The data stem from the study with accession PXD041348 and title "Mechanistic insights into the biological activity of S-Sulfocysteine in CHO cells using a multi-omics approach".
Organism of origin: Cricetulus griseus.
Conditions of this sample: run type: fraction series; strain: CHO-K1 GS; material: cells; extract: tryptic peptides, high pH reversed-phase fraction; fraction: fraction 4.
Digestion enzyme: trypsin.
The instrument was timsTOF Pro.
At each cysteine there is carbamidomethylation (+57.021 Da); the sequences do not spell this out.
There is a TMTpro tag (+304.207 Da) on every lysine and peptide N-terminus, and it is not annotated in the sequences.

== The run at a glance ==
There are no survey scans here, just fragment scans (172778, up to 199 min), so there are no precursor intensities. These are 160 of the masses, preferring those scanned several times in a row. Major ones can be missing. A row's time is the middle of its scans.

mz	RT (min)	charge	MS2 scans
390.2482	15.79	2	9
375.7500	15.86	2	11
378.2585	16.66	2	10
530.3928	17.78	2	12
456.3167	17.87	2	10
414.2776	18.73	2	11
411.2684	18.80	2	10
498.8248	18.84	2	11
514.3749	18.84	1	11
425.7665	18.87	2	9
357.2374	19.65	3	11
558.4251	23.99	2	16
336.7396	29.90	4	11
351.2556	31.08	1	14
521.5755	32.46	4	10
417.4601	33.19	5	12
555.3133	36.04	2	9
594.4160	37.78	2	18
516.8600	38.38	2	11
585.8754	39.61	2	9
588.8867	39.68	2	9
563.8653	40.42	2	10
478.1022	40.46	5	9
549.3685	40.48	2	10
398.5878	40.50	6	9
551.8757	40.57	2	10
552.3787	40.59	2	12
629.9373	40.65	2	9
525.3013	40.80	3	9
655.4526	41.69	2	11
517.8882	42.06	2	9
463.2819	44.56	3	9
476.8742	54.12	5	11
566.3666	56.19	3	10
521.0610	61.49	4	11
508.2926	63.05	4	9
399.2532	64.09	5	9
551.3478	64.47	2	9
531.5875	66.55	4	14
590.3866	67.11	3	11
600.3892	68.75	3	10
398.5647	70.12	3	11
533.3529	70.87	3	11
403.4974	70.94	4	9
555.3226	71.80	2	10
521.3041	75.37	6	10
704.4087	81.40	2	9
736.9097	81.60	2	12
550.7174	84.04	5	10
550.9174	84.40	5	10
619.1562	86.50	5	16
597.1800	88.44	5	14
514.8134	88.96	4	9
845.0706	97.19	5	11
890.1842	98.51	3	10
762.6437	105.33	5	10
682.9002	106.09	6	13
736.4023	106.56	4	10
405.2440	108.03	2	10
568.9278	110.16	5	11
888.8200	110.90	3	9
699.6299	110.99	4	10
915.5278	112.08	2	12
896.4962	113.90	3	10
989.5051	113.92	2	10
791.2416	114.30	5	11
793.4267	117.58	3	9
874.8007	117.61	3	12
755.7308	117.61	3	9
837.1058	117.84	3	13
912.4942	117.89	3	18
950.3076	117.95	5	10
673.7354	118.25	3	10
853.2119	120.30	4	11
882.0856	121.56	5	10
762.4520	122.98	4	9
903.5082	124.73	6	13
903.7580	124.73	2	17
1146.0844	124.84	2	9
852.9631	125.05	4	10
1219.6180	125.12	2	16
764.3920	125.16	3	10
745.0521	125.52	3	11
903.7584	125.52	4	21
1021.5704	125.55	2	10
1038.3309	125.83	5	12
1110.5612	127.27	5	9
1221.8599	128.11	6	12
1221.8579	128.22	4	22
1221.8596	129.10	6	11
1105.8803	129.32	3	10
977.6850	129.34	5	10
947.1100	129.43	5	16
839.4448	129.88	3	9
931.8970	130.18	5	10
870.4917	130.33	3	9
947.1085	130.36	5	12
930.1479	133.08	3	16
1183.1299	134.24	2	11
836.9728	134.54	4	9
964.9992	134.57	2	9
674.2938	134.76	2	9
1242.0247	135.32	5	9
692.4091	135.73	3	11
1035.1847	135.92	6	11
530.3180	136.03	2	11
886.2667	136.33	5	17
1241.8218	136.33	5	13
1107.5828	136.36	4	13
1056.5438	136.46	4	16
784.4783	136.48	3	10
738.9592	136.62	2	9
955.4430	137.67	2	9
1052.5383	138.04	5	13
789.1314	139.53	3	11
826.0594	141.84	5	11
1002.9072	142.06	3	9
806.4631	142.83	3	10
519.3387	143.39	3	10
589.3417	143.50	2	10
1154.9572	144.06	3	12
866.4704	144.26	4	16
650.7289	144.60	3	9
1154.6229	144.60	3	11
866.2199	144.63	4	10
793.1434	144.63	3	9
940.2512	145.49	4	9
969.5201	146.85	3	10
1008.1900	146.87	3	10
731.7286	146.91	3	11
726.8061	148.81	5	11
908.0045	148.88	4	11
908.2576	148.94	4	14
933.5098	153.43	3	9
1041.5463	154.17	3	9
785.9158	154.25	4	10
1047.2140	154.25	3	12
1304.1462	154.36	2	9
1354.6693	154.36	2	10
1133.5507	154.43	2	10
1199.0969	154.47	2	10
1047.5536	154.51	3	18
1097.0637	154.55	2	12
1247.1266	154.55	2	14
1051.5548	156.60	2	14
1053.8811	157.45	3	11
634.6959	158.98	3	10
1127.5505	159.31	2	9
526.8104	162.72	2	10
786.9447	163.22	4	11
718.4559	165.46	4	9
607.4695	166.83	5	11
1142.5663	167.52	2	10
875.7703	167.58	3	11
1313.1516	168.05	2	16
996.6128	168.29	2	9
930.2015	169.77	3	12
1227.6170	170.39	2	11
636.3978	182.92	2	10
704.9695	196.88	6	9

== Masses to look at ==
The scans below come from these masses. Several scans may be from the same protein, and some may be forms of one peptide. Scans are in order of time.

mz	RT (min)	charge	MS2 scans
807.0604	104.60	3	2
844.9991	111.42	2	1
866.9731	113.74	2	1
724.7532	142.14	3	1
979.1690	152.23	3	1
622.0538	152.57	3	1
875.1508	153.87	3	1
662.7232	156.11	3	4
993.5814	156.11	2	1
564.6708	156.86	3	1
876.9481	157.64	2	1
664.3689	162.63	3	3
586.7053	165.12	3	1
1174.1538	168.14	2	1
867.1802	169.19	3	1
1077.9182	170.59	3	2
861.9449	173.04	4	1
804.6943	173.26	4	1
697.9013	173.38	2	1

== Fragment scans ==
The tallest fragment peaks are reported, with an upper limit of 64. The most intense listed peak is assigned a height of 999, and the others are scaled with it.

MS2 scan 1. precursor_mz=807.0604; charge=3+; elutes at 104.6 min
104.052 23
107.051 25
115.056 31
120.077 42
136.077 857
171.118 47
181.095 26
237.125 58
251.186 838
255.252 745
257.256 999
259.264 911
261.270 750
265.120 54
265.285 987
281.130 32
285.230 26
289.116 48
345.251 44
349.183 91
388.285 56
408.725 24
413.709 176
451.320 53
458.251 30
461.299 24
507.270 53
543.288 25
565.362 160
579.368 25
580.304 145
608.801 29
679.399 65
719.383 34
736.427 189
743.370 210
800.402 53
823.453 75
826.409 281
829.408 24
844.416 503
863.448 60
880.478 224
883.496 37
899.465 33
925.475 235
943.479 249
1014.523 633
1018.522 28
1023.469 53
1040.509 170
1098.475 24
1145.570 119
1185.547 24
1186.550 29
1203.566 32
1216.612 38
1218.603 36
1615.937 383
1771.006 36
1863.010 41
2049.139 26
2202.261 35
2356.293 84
Possible identities:
1. SGMYTVAMAYCGSGNNK - 99%
Source protein: 26S proteasome non-ATPase regulatory subunit 1 (LOC100760261, A0A8C2MWM2)
Fragment assignments:
- Imm-Y, 136.08
- b7, 1014.52
- b5, 844.42
- b5-H2O, 826.41
- b6, 943.48
- b6-H2O, 925.48
- y6, 880.48
- b4, 743.37
- y4, 736.43
- y7, 1040.51
- y2, 565.36
- b3, 580.30
- b8, 1145.57
- y5, 823.45
- y3, 679.40
- y6-NH3, 863.45
- y1, 451.32
- y7-NH3, 1023.47
- b9, 1216.61
- y8, 1203.57
- y8-NH3, 1186.55
- y8-H2O, 1185.55
- Imm-M, 104.05

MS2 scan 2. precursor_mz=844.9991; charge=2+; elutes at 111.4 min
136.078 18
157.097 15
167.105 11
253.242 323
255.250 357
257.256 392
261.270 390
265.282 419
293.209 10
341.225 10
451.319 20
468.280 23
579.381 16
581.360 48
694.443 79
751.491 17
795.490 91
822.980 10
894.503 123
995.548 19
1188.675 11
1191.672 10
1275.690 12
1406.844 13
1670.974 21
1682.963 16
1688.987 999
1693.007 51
Possible identities:
1. YLLTPSMQK - 90%
Source protein: Proteasome assembly chaperone 2 (Psmg2, A0A9J7JG55)
Fragment assignments:
- precursor, 1688.99
- y5, 894.50
- b4, 795.49
- b3, 694.44
- b2, 581.36
- b1, 468.28
- y1, 451.32
- y6, 995.55
- Imm-Y, 136.08
- y2, 579.38

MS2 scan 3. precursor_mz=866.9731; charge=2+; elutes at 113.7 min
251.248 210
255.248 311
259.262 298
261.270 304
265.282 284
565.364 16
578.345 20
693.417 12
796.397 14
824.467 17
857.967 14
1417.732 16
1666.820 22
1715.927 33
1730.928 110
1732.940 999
Possible identities:
1. LCMSLMQNK - 90%
Source protein: 26S proteasome non-ATPase regulatory subunit 1 (LOC100760261, A0A8C2MWM2)
Fragment assignments:
- precursor, 1732.94
- y4, 824.47
- y2, 565.36
- b4, 796.40
- precursor-H2O++, 857.97
- y3, 693.42

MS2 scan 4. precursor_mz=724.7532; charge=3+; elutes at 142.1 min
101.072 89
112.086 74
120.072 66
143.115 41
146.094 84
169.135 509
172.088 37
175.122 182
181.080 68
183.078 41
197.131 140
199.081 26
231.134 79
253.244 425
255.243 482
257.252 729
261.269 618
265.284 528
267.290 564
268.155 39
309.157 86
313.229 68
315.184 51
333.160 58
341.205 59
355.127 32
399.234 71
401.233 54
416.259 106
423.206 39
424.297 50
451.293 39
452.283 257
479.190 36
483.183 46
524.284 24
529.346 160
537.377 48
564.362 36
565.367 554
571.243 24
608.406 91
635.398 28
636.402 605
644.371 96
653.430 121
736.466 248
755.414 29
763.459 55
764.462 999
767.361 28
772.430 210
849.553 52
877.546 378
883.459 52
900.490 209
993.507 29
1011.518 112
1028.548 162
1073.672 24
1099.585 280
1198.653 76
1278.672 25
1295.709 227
Possible identities:
1. FLAQLPVAQQQDILQR - 99%
Source protein: E3 ubiquitin-protein ligase RNF213 (Rnf213, A0A9J7H2D3)
Fragment assignments:
- b4, 764.46
- b3, 636.40
- b2, 565.37
- b5, 877.55
- y9, 1099.59
- b1, 452.28
- a4, 736.47
- y11, 1295.71
- y6, 772.43
- y7, 900.49
- y8, 1028.55
- y4, 529.35
- y8-NH3, 1011.52
- y3, 416.26
- y5, 644.37
- a3, 608.41
- Imm-Q, 101.07
- y10, 1198.65
- Imm-R-NH3, 112.09
- y3-NH3, 399.23
- y7-NH3, 883.46
- a5, 849.55
- a2, 537.38
- y11-NH3, 1278.67
- internal PVAQQ, 524.28
- b7, 1073.67

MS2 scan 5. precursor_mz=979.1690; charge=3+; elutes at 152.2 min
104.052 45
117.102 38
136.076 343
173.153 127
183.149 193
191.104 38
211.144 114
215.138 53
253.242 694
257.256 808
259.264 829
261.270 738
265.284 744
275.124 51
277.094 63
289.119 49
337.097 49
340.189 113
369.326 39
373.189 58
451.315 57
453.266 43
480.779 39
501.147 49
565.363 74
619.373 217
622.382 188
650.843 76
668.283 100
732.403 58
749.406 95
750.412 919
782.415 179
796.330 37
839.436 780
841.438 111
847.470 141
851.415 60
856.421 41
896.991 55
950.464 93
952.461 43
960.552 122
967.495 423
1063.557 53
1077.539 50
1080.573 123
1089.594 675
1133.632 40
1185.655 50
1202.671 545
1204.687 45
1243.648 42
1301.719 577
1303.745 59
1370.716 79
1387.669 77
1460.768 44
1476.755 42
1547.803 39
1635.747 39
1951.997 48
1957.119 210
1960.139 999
Possible identities:
1. NLSMPLELVCSSGYLQGCGNK - 99%
Source protein: E3 ubiquitin-protein ligase RNF213 (Rnf213, A0A9J7H2D3)
Fragment assignments:
- b4, 750.41
- y5, 839.44
- b7, 1089.59
- b8, 1202.67
- y6, 967.50
- Imm-Y, 136.08
- b3, 619.37
- internal PL-CO, 183.15
- y3, 622.38
- y4, 782.42
- b5, 847.47
- y7, 1080.57
- b6, 960.55
- internal PL, 211.14
- internal PLE, 340.19
- y6-NH3, 950.46
- y9++, 650.84
- y2, 565.36
- internal LVC, 373.19
- b4-H2O, 732.40
- y1, 451.32
- y7-NH3, 1063.56
- b8-NH3, 1185.66
- b15-NH3, 1952.00
- Imm-M, 104.05
- y8, 1243.65

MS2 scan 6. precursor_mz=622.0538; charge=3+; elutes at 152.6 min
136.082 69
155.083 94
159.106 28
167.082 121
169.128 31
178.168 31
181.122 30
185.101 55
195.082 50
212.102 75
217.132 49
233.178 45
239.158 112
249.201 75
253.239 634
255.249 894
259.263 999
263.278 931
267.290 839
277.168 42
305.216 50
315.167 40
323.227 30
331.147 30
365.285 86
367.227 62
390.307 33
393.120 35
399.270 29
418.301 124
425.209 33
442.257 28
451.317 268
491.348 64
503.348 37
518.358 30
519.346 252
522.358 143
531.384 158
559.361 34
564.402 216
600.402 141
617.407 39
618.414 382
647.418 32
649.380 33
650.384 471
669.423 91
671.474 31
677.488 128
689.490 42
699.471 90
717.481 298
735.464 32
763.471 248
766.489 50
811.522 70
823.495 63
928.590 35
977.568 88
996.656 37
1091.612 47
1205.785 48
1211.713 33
Possible identities:
1. ILSVPNIGPFAK - 99%
Source protein: E3 ubiquitin-protein ligase RNF213 (Rnf213, A0A9J7H2D3)
Fragment assignments:
- b3, 618.41
- b4, 717.48
- y1, 451.32
- b2, 531.38
- y2, 522.36
- b3-H2O, 600.40
- b1, 418.30
- y3, 669.42
- b4-H2O, 699.47
- y5, 823.50
- y4, 766.49
- whole tag, 305.22
- a4, 689.49
- b6, 928.59
- a1, 390.31

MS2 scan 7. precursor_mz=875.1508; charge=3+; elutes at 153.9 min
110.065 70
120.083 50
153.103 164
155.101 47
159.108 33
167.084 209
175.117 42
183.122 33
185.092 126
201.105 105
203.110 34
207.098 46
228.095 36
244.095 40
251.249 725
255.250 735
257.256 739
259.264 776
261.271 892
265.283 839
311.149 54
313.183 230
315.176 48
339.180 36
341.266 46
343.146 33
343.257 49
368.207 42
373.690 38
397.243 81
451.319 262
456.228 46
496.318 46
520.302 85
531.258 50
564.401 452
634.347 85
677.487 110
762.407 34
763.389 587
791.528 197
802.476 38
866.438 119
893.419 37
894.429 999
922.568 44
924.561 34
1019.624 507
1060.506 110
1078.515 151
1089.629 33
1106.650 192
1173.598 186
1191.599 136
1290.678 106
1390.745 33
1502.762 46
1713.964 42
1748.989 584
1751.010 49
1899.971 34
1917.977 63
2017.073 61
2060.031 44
Possible identities:
1. SQNEMPSIVVQSPMNLLK - 99%
Source protein: E3 ubiquitin-protein ligase RNF213 (Rnf213, A0A9J7H2D3)
Fragment assignments:
- b5, 894.43
- b4, 763.39
- y6, 1019.62
- y2, 564.40
- y1, 451.32
- y4, 791.53
- y7, 1106.65
- b8-H2O, 1173.60
- b7, 1078.52
- b8, 1191.60
- a5, 866.44
- y3, 677.49
- b7-H2O, 1060.51
- b9, 1290.68
- b3, 634.35
- b2, 520.30
- internal PSIV, 397.24
- internal PMNL, 456.23
- y5, 922.57
- b16, 2060.03
- y7-NH3, 1089.63

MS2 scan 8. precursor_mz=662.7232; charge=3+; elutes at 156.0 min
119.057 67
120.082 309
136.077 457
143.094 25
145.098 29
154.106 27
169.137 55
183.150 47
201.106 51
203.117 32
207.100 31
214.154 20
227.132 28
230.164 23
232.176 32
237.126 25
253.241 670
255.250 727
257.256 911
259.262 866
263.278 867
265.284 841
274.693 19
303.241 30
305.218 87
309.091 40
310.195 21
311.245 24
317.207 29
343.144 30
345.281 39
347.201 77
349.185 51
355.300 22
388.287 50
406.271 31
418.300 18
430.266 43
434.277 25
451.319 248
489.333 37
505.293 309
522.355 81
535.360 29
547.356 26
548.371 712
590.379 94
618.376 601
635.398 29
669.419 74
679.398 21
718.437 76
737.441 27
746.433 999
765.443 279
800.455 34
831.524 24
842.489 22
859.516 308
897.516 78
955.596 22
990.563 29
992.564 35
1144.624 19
Possible identities:
1. EALQLMATYLPK - 99%
Source protein: 26S proteasome non-ATPase regulatory subunit 1 (LOC100760261, A0A8C2MWM2)
Fragment assignments:
- b4, 746.43
- y2, 548.37
- b3, 618.38
- Imm-Y, 136.08
- b2, 505.29
- b5, 859.52
- y1, 451.32
- a3, 590.38
- a4, 718.44
- b6, 990.56
- a5, 831.52
- b5-NH3, 842.49
- b8-H2O, 1144.62
- y2++, 274.69

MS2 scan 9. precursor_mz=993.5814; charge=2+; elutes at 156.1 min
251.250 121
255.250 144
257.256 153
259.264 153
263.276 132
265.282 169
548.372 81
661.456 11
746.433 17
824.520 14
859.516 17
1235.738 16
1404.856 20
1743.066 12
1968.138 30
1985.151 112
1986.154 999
Same neutral mass as scan 8, at another charge and at about the same time. Recurring here: that scan's b4, b5 and y2.
Possible identities:
1. EALQLMATYLPK - 90%
Source protein: 26S proteasome non-ATPase regulatory subunit 1 (LOC100760261, A0A8C2MWM2)
Fragment assignments:
- precursor, 1986.15
- y2, 548.37
- b5, 859.52
- b4, 746.43
- y4, 824.52
- y3, 661.46

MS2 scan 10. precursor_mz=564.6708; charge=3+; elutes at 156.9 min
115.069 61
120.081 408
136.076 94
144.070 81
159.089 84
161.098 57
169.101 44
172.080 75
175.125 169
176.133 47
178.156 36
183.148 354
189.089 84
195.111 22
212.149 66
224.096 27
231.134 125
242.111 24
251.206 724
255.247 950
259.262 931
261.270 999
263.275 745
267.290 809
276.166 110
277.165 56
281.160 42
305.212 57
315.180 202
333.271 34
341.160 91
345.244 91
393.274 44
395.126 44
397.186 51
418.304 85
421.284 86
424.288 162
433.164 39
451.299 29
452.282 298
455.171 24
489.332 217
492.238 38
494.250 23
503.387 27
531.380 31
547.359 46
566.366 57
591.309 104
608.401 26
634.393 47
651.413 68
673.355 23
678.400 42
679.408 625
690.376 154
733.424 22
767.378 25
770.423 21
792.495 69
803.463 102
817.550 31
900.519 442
Possible identities:
1. FLNIPLVVTDTR - 99%
Source protein: E3 ubiquitin-protein ligase RNF213 (Rnf213, A0A9J7H2D3)
Fragment assignments:
- b3, 679.41
- y8, 900.52
- Imm-F, 120.08
- b1, 452.28
- a1, 424.29
- y6, 690.38
- y2, 276.17
- y5, 591.31
- y7, 803.46
- b4, 792.50
- a3, 651.41
- whole tag, 305.21
- b2-H2O, 547.36
- y4, 492.24
- y6-NH3, 673.36

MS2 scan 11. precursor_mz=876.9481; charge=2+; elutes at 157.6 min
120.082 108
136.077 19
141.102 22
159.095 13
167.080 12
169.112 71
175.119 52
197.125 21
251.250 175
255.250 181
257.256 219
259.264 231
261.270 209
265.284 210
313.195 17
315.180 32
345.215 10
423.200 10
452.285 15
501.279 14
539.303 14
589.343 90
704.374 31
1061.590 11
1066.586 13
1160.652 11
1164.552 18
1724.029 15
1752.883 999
Possible identities:
1. FSTFFDDAPVFR - 90%
Source protein: Pre-mRNA-splicing factor ATP-dependent RNA helicase DHX16 (Dhx16, A0A8C2LR22)
Fragment assignments:
- precursor, 1752.88
- Imm-F, 120.08
- y5, 589.34
- y1, 175.12
- y6, 704.37
- b7, 1164.55
- b1, 452.29
- y4-NH3, 501.28

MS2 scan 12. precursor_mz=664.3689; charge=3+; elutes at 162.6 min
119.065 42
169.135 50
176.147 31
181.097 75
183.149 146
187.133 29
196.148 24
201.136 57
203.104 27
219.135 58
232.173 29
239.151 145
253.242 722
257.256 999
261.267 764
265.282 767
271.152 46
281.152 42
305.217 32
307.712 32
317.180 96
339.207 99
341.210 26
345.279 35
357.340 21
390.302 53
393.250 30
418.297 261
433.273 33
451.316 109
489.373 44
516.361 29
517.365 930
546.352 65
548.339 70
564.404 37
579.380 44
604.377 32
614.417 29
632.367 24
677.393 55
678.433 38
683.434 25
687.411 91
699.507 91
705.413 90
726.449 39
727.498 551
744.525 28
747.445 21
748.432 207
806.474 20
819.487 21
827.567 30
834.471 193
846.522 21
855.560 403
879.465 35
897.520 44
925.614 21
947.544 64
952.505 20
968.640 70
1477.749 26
Possible identities:
1. QLMAMAESVFQK - 90%
Source protein: E3 ubiquitin-protein ligase RNF213 (Rnf213, A0A9J7H2D3)
Fragment assignments:
- b4, 748.43
- y1, 451.32
- b2, 546.35
- b3, 677.39
- y2, 579.38
- y3, 726.45
- b5, 879.47
- b1, 433.27

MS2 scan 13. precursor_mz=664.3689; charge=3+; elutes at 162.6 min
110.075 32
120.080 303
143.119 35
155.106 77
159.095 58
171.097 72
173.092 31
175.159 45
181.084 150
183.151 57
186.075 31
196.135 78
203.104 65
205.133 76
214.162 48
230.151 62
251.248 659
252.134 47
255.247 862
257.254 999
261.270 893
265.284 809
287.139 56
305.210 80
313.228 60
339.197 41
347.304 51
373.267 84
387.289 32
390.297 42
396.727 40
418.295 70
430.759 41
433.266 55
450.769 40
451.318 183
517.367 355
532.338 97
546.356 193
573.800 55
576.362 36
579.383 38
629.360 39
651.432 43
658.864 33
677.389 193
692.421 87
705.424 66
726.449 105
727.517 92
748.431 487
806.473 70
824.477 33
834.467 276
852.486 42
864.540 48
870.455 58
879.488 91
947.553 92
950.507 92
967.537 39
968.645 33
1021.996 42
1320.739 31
The same precursor as scan 12 and at about the same time. The peaks in common include that scan's b1, b2, b3, b4, y1, y2 and y3.
Possible identities:
1. QLMAMAESVFQK - 99%
Source protein: E3 ubiquitin-protein ligase RNF213 (Rnf213, A0A9J7H2D3)
Fragment assignments:
- b4, 748.43
- Imm-F, 120.08
- b2, 546.36
- b3, 677.39
- y1, 451.32
- y3, 726.45
- b6, 950.51
- b5, 879.49
- b1, 433.27
- y2, 579.38

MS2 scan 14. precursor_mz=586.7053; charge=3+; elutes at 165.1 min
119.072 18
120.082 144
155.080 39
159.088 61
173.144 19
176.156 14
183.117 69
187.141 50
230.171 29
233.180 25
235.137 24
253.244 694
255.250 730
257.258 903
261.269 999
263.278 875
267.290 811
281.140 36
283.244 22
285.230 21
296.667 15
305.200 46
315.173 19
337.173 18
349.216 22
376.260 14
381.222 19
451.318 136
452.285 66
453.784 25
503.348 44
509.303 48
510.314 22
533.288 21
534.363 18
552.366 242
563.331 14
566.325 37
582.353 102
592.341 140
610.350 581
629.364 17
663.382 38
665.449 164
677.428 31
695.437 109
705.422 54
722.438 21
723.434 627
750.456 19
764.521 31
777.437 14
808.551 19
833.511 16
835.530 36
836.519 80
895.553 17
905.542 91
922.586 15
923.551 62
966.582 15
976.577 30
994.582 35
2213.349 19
Possible identities:
1. FGTLLSAVITK - 99%
Source protein: E3 ubiquitin-protein ligase RNF213 (Rnf213, A0A9J7H2D3)
Fragment assignments:
- b4, 723.43
- b3, 610.35
- y2, 552.37
- y3, 665.45
- Imm-F, 120.08
- b3-H2O, 592.34
- y1, 451.32
- a4, 695.44
- a3, 582.35
- b6-H2O, 905.54
- b5, 836.52
- b1, 452.29
- b6, 923.55
- b4-H2O, 705.42
- b2, 509.30
- b7, 994.58
- y4, 764.52
- b7-H2O, 976.58
- a6, 895.55
- y6, 922.59

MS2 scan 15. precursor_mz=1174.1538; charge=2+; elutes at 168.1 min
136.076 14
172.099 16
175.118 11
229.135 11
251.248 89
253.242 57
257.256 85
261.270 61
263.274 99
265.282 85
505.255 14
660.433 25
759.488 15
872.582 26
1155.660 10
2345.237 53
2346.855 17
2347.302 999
Possible identities:
1. ELLVLPIYANLPSDMQAR - 90%
Source protein: Pre-mRNA-splicing factor ATP-dependent RNA helicase DHX16 (Dhx16, A0A8C2LR22)
Fragment assignments:
- precursor, 2347.30
- b5, 872.58
- b3, 660.43
- b4, 759.49
- y4, 505.26
- Imm-Y, 136.08
- y1, 175.12

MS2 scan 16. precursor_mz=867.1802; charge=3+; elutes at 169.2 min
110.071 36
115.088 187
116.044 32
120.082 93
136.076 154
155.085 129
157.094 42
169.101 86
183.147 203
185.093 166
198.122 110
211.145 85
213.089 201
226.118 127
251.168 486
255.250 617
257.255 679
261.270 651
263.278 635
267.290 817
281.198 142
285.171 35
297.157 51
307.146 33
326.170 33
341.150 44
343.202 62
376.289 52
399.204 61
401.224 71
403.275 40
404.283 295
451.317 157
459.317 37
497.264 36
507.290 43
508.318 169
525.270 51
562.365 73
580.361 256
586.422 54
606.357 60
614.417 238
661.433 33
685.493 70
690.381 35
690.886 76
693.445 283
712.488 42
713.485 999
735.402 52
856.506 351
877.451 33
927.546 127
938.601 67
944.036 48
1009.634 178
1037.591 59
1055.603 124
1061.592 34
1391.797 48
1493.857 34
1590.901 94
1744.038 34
Possible identities:
1. VPLVPQAPLPDIQAYLEK - 99%
Source protein: E3 ubiquitin-protein ligase RNF213 (Rnf213, A0A9J7H2D3)
Fragment assignments:
- b4, 713.49
- y4, 856.51
- b1, 404.28
- y3, 693.45
- y2, 580.36
- b3, 614.42
- b7, 1009.63
- y1, 451.32
- Imm-Y, 136.08
- y5, 927.55
- y6, 1055.60
- y11, 1590.90
- y9++, 690.89
- a4, 685.49
- b6, 938.60
- internal PLVPQA, 606.36
- y6-H2O, 1037.59
- a3, 586.42
- a1, 376.29
- internal PQA, 297.16
- y14++, 944.04
- internal PQAPL, 507.29
- y10, 1493.86
- b14, 1744.04
- internal LPD, 326.17

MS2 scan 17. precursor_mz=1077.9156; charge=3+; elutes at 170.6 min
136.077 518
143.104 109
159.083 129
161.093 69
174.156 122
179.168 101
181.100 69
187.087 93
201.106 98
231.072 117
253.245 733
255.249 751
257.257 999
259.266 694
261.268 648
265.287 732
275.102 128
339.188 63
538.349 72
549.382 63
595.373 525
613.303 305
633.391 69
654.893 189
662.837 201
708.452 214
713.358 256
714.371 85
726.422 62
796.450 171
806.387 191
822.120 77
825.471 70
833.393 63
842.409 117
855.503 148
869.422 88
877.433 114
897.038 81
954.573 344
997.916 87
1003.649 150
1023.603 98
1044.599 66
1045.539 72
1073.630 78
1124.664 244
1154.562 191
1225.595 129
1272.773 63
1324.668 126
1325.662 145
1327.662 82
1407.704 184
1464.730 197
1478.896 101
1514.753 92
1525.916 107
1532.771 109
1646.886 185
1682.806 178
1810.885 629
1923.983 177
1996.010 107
Possible identities:
1. TNLYQDDAVTGEAAGLALGLVM[Oxidation]LGSK - 99%
Source protein: 26S proteasome non-ATPase regulatory subunit 1 (LOC100760261, A0A8C2MWM2)
Fragment assignments:
- b15, 1810.89
- y3, 595.37
- Imm-Y, 136.08
- y6, 954.57
- y8, 1124.66
- y4, 708.45
- b11-H2O, 1464.73
- b7, 1154.56
- y10++, 654.89
- b10-H2O, 1407.70
- b13, 1682.81
- b16, 1923.98
- b4, 796.45
- y7-CH4SO, 1003.65
- y5, 855.50
- b9 13C, 1325.66
- b8, 1225.60
- b9, 1324.67
- y12, 1478.90
- y2, 538.35
- b3, 633.39

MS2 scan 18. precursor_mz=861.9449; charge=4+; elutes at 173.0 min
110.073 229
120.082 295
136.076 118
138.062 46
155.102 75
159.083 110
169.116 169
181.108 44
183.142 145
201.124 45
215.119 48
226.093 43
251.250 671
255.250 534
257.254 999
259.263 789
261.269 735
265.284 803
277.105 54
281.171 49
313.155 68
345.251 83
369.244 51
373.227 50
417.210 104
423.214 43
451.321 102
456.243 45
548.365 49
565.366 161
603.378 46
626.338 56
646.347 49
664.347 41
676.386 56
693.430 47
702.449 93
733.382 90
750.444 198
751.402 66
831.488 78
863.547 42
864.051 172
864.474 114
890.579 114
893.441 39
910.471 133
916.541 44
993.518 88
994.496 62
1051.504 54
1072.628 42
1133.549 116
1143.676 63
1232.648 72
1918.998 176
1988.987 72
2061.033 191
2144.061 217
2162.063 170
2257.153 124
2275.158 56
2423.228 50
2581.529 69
Possible identities:
1. SANSSLEGTVTEMAVHAATIFLCGQNK - 90%
Source protein: E3 ubiquitin-protein ligase RNF213 (Rnf213, A0A9J7H2D3)
Fragment assignments:
- Imm-F, 120.08
- Imm-H, 110.07
- b19-H2O, 2144.06
- y4, 750.44
- b18, 2061.03
- b19, 2162.06
- y2, 565.37
- y5, 910.47
- b20-H2O, 2257.15
- b6, 864.47
- y1, 451.32
- b5-H2O, 733.38
- b7, 993.52
- b10-H2O, 1232.65
- b5, 751.40
- b20, 2275.16
- y3-NH3, 676.39
- b4-H2O, 646.35
- y3, 693.43
- b4, 664.35
- y5-NH3, 893.44
Likely co-fragmented peptide: NLAVEQLALSAEFPVPLPVLR, 3+, precursor 860.84. Ions: b3 603.38, b4 702.45, b5 831.49, y8 890.58, b7 1072.63, b8 1143.68

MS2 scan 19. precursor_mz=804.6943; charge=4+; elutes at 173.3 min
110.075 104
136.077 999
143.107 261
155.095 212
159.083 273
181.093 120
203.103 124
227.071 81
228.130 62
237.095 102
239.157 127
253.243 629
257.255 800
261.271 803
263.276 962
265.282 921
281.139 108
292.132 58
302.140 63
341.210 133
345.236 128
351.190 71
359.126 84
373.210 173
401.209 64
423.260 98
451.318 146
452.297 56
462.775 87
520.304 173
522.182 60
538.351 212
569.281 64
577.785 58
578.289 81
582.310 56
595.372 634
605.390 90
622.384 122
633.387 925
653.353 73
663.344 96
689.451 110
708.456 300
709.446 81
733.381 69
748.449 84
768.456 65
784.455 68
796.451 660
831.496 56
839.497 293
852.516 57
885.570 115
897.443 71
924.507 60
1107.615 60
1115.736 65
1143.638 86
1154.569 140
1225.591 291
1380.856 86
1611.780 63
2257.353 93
Compared with scan 17, this peptide measures about 15.98 Da lighter. The peaks in common include that scan's b3, b4, b7, b8, y2, y3 and y4.
Possible identities:
1. TNLYQDDAVTGEAAGLALGLVMLGSK - 90%
Source protein: 26S proteasome non-ATPase regulatory subunit 1 (LOC100760261, A0A8C2MWM2)
Fragment assignments:
- Imm-Y, 136.08
- b3, 633.39
- b4, 796.45
- y3, 595.37
- y4, 708.46
- y5, 839.50
- b8, 1225.59
- y2, 538.35
- b2, 520.30
- y1, 451.32
- b7, 1154.57
- a3, 605.39
- a4, 768.46
- b12, 1611.78
- b5, 924.51
- internal YQDD, 522.18

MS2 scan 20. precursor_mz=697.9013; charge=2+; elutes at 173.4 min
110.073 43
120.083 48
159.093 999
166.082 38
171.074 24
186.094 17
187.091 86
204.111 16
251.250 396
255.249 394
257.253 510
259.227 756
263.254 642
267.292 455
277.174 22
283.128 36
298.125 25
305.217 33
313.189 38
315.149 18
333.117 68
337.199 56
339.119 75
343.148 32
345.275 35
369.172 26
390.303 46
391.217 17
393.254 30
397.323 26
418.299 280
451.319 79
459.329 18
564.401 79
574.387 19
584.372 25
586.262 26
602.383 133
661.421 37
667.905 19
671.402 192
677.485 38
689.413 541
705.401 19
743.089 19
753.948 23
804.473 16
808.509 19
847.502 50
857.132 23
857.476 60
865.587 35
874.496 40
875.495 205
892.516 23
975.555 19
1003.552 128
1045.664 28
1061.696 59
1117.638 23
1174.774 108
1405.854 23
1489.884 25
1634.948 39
Possible identities:
1. IPSSWQLLF - 95%
Source protein: Proteasome assembly chaperone 2 (Psmg2, A0A9J7JG55)
Fragment assignments:
- Imm-W, 159.09
- b4, 689.41
- b1, 418.30
- b5, 875.50
- b4-H2O, 671.40
- b3, 602.38
- b6, 1003.55
- b5-H2O, 857.48
- a5, 847.50
- Imm-F, 120.08
- a1, 390.30
- a4, 661.42
- whole tag, 305.22
- internal PSSWQ, 586.26
- b3-H2O, 584.37
- a3, 574.39
- a6, 975.56

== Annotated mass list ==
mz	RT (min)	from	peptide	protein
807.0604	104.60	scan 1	SGMYTVAMAYCGSGNNK	26S proteasome non-ATPase regulatory subunit 1 (A0A8C2MWM2)
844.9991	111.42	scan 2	YLLTPSMQK	Psmg2
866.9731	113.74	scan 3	LCMSLMQNK	26S proteasome non-ATPase regulatory subunit 1 (A0A8C2MWM2)
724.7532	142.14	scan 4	FLAQLPVAQQQDILQR	Rnf213
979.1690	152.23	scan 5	NLSMPLELVCSSGYLQGCGNK	Rnf213
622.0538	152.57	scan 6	ILSVPNIGPFAK	Rnf213
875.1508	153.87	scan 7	SQNEMPSIVVQSPMNLLK	Rnf213
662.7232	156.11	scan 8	EALQLMATYLPK	26S proteasome non-ATPase regulatory subunit 1 (A0A8C2MWM2)
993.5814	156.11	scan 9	EALQLMATYLPK	26S proteasome non-ATPase regulatory subunit 1 (A0A8C2MWM2)
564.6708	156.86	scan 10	FLNIPLVVTDTR	Rnf213
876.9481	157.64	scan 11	FSTFFDDAPVFR	Dhx16
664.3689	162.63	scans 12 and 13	QLMAMAESVFQK	Rnf213
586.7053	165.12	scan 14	FGTLLSAVITK	Rnf213
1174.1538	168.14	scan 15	ELLVLPIYANLPSDMQAR	Dhx16
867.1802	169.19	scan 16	VPLVPQAPLPDIQAYLEK	Rnf213
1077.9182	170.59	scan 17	TNLYQDDAVTGEAAGLALGLVM[Oxidation]LGSK	26S proteasome non-ATPase regulatory subunit 1 (A0A8C2MWM2)
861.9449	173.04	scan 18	SANSSLEGTVTEMAVHAATIFLCGQNK	Rnf213
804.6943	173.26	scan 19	TNLYQDDAVTGEAAGLALGLVMLGSK	26S proteasome non-ATPase regulatory subunit 1 (A0A8C2MWM2)
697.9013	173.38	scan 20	IPSSWQLLF	Psmg2

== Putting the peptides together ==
- Scans 1, 3, 8, 9, 17 and 19: 4 peptides of 26S proteasome non-ATPase regulatory subunit 1 (LOC100760261, A0A8C2MWM2). These scans cover residues 183-191, 418-429, 499-524 and 581-597 of its 953 residues.
- Scans 2 and 20: 2 peptides of Proteasome assembly chaperone 2 (Psmg2, A0A9J7JG55). These scans cover residues 141-149 and 246-254 of its 263 residues.
- Scans 4, 5, 6, 7, 10, 12, 13, 14, 16 and 18: 9 peptides of E3 ubiquitin-protein ligase RNF213 (Rnf213, A0A9J7H2D3). These scans cover residues 1058-1068, 1117-1128, 1972-1989, 3686-3715, 3763-3778, 3900-3920, 4417-4428 and 4442-4468 of its 5214 residues.
- Scans 11 and 15: 2 peptides of Pre-mRNA-splicing factor ATP-dependent RNA helicase DHX16 (Dhx16, A0A8C2LR22). These scans cover residues 564-575 and 645-662 of its 1045 residues.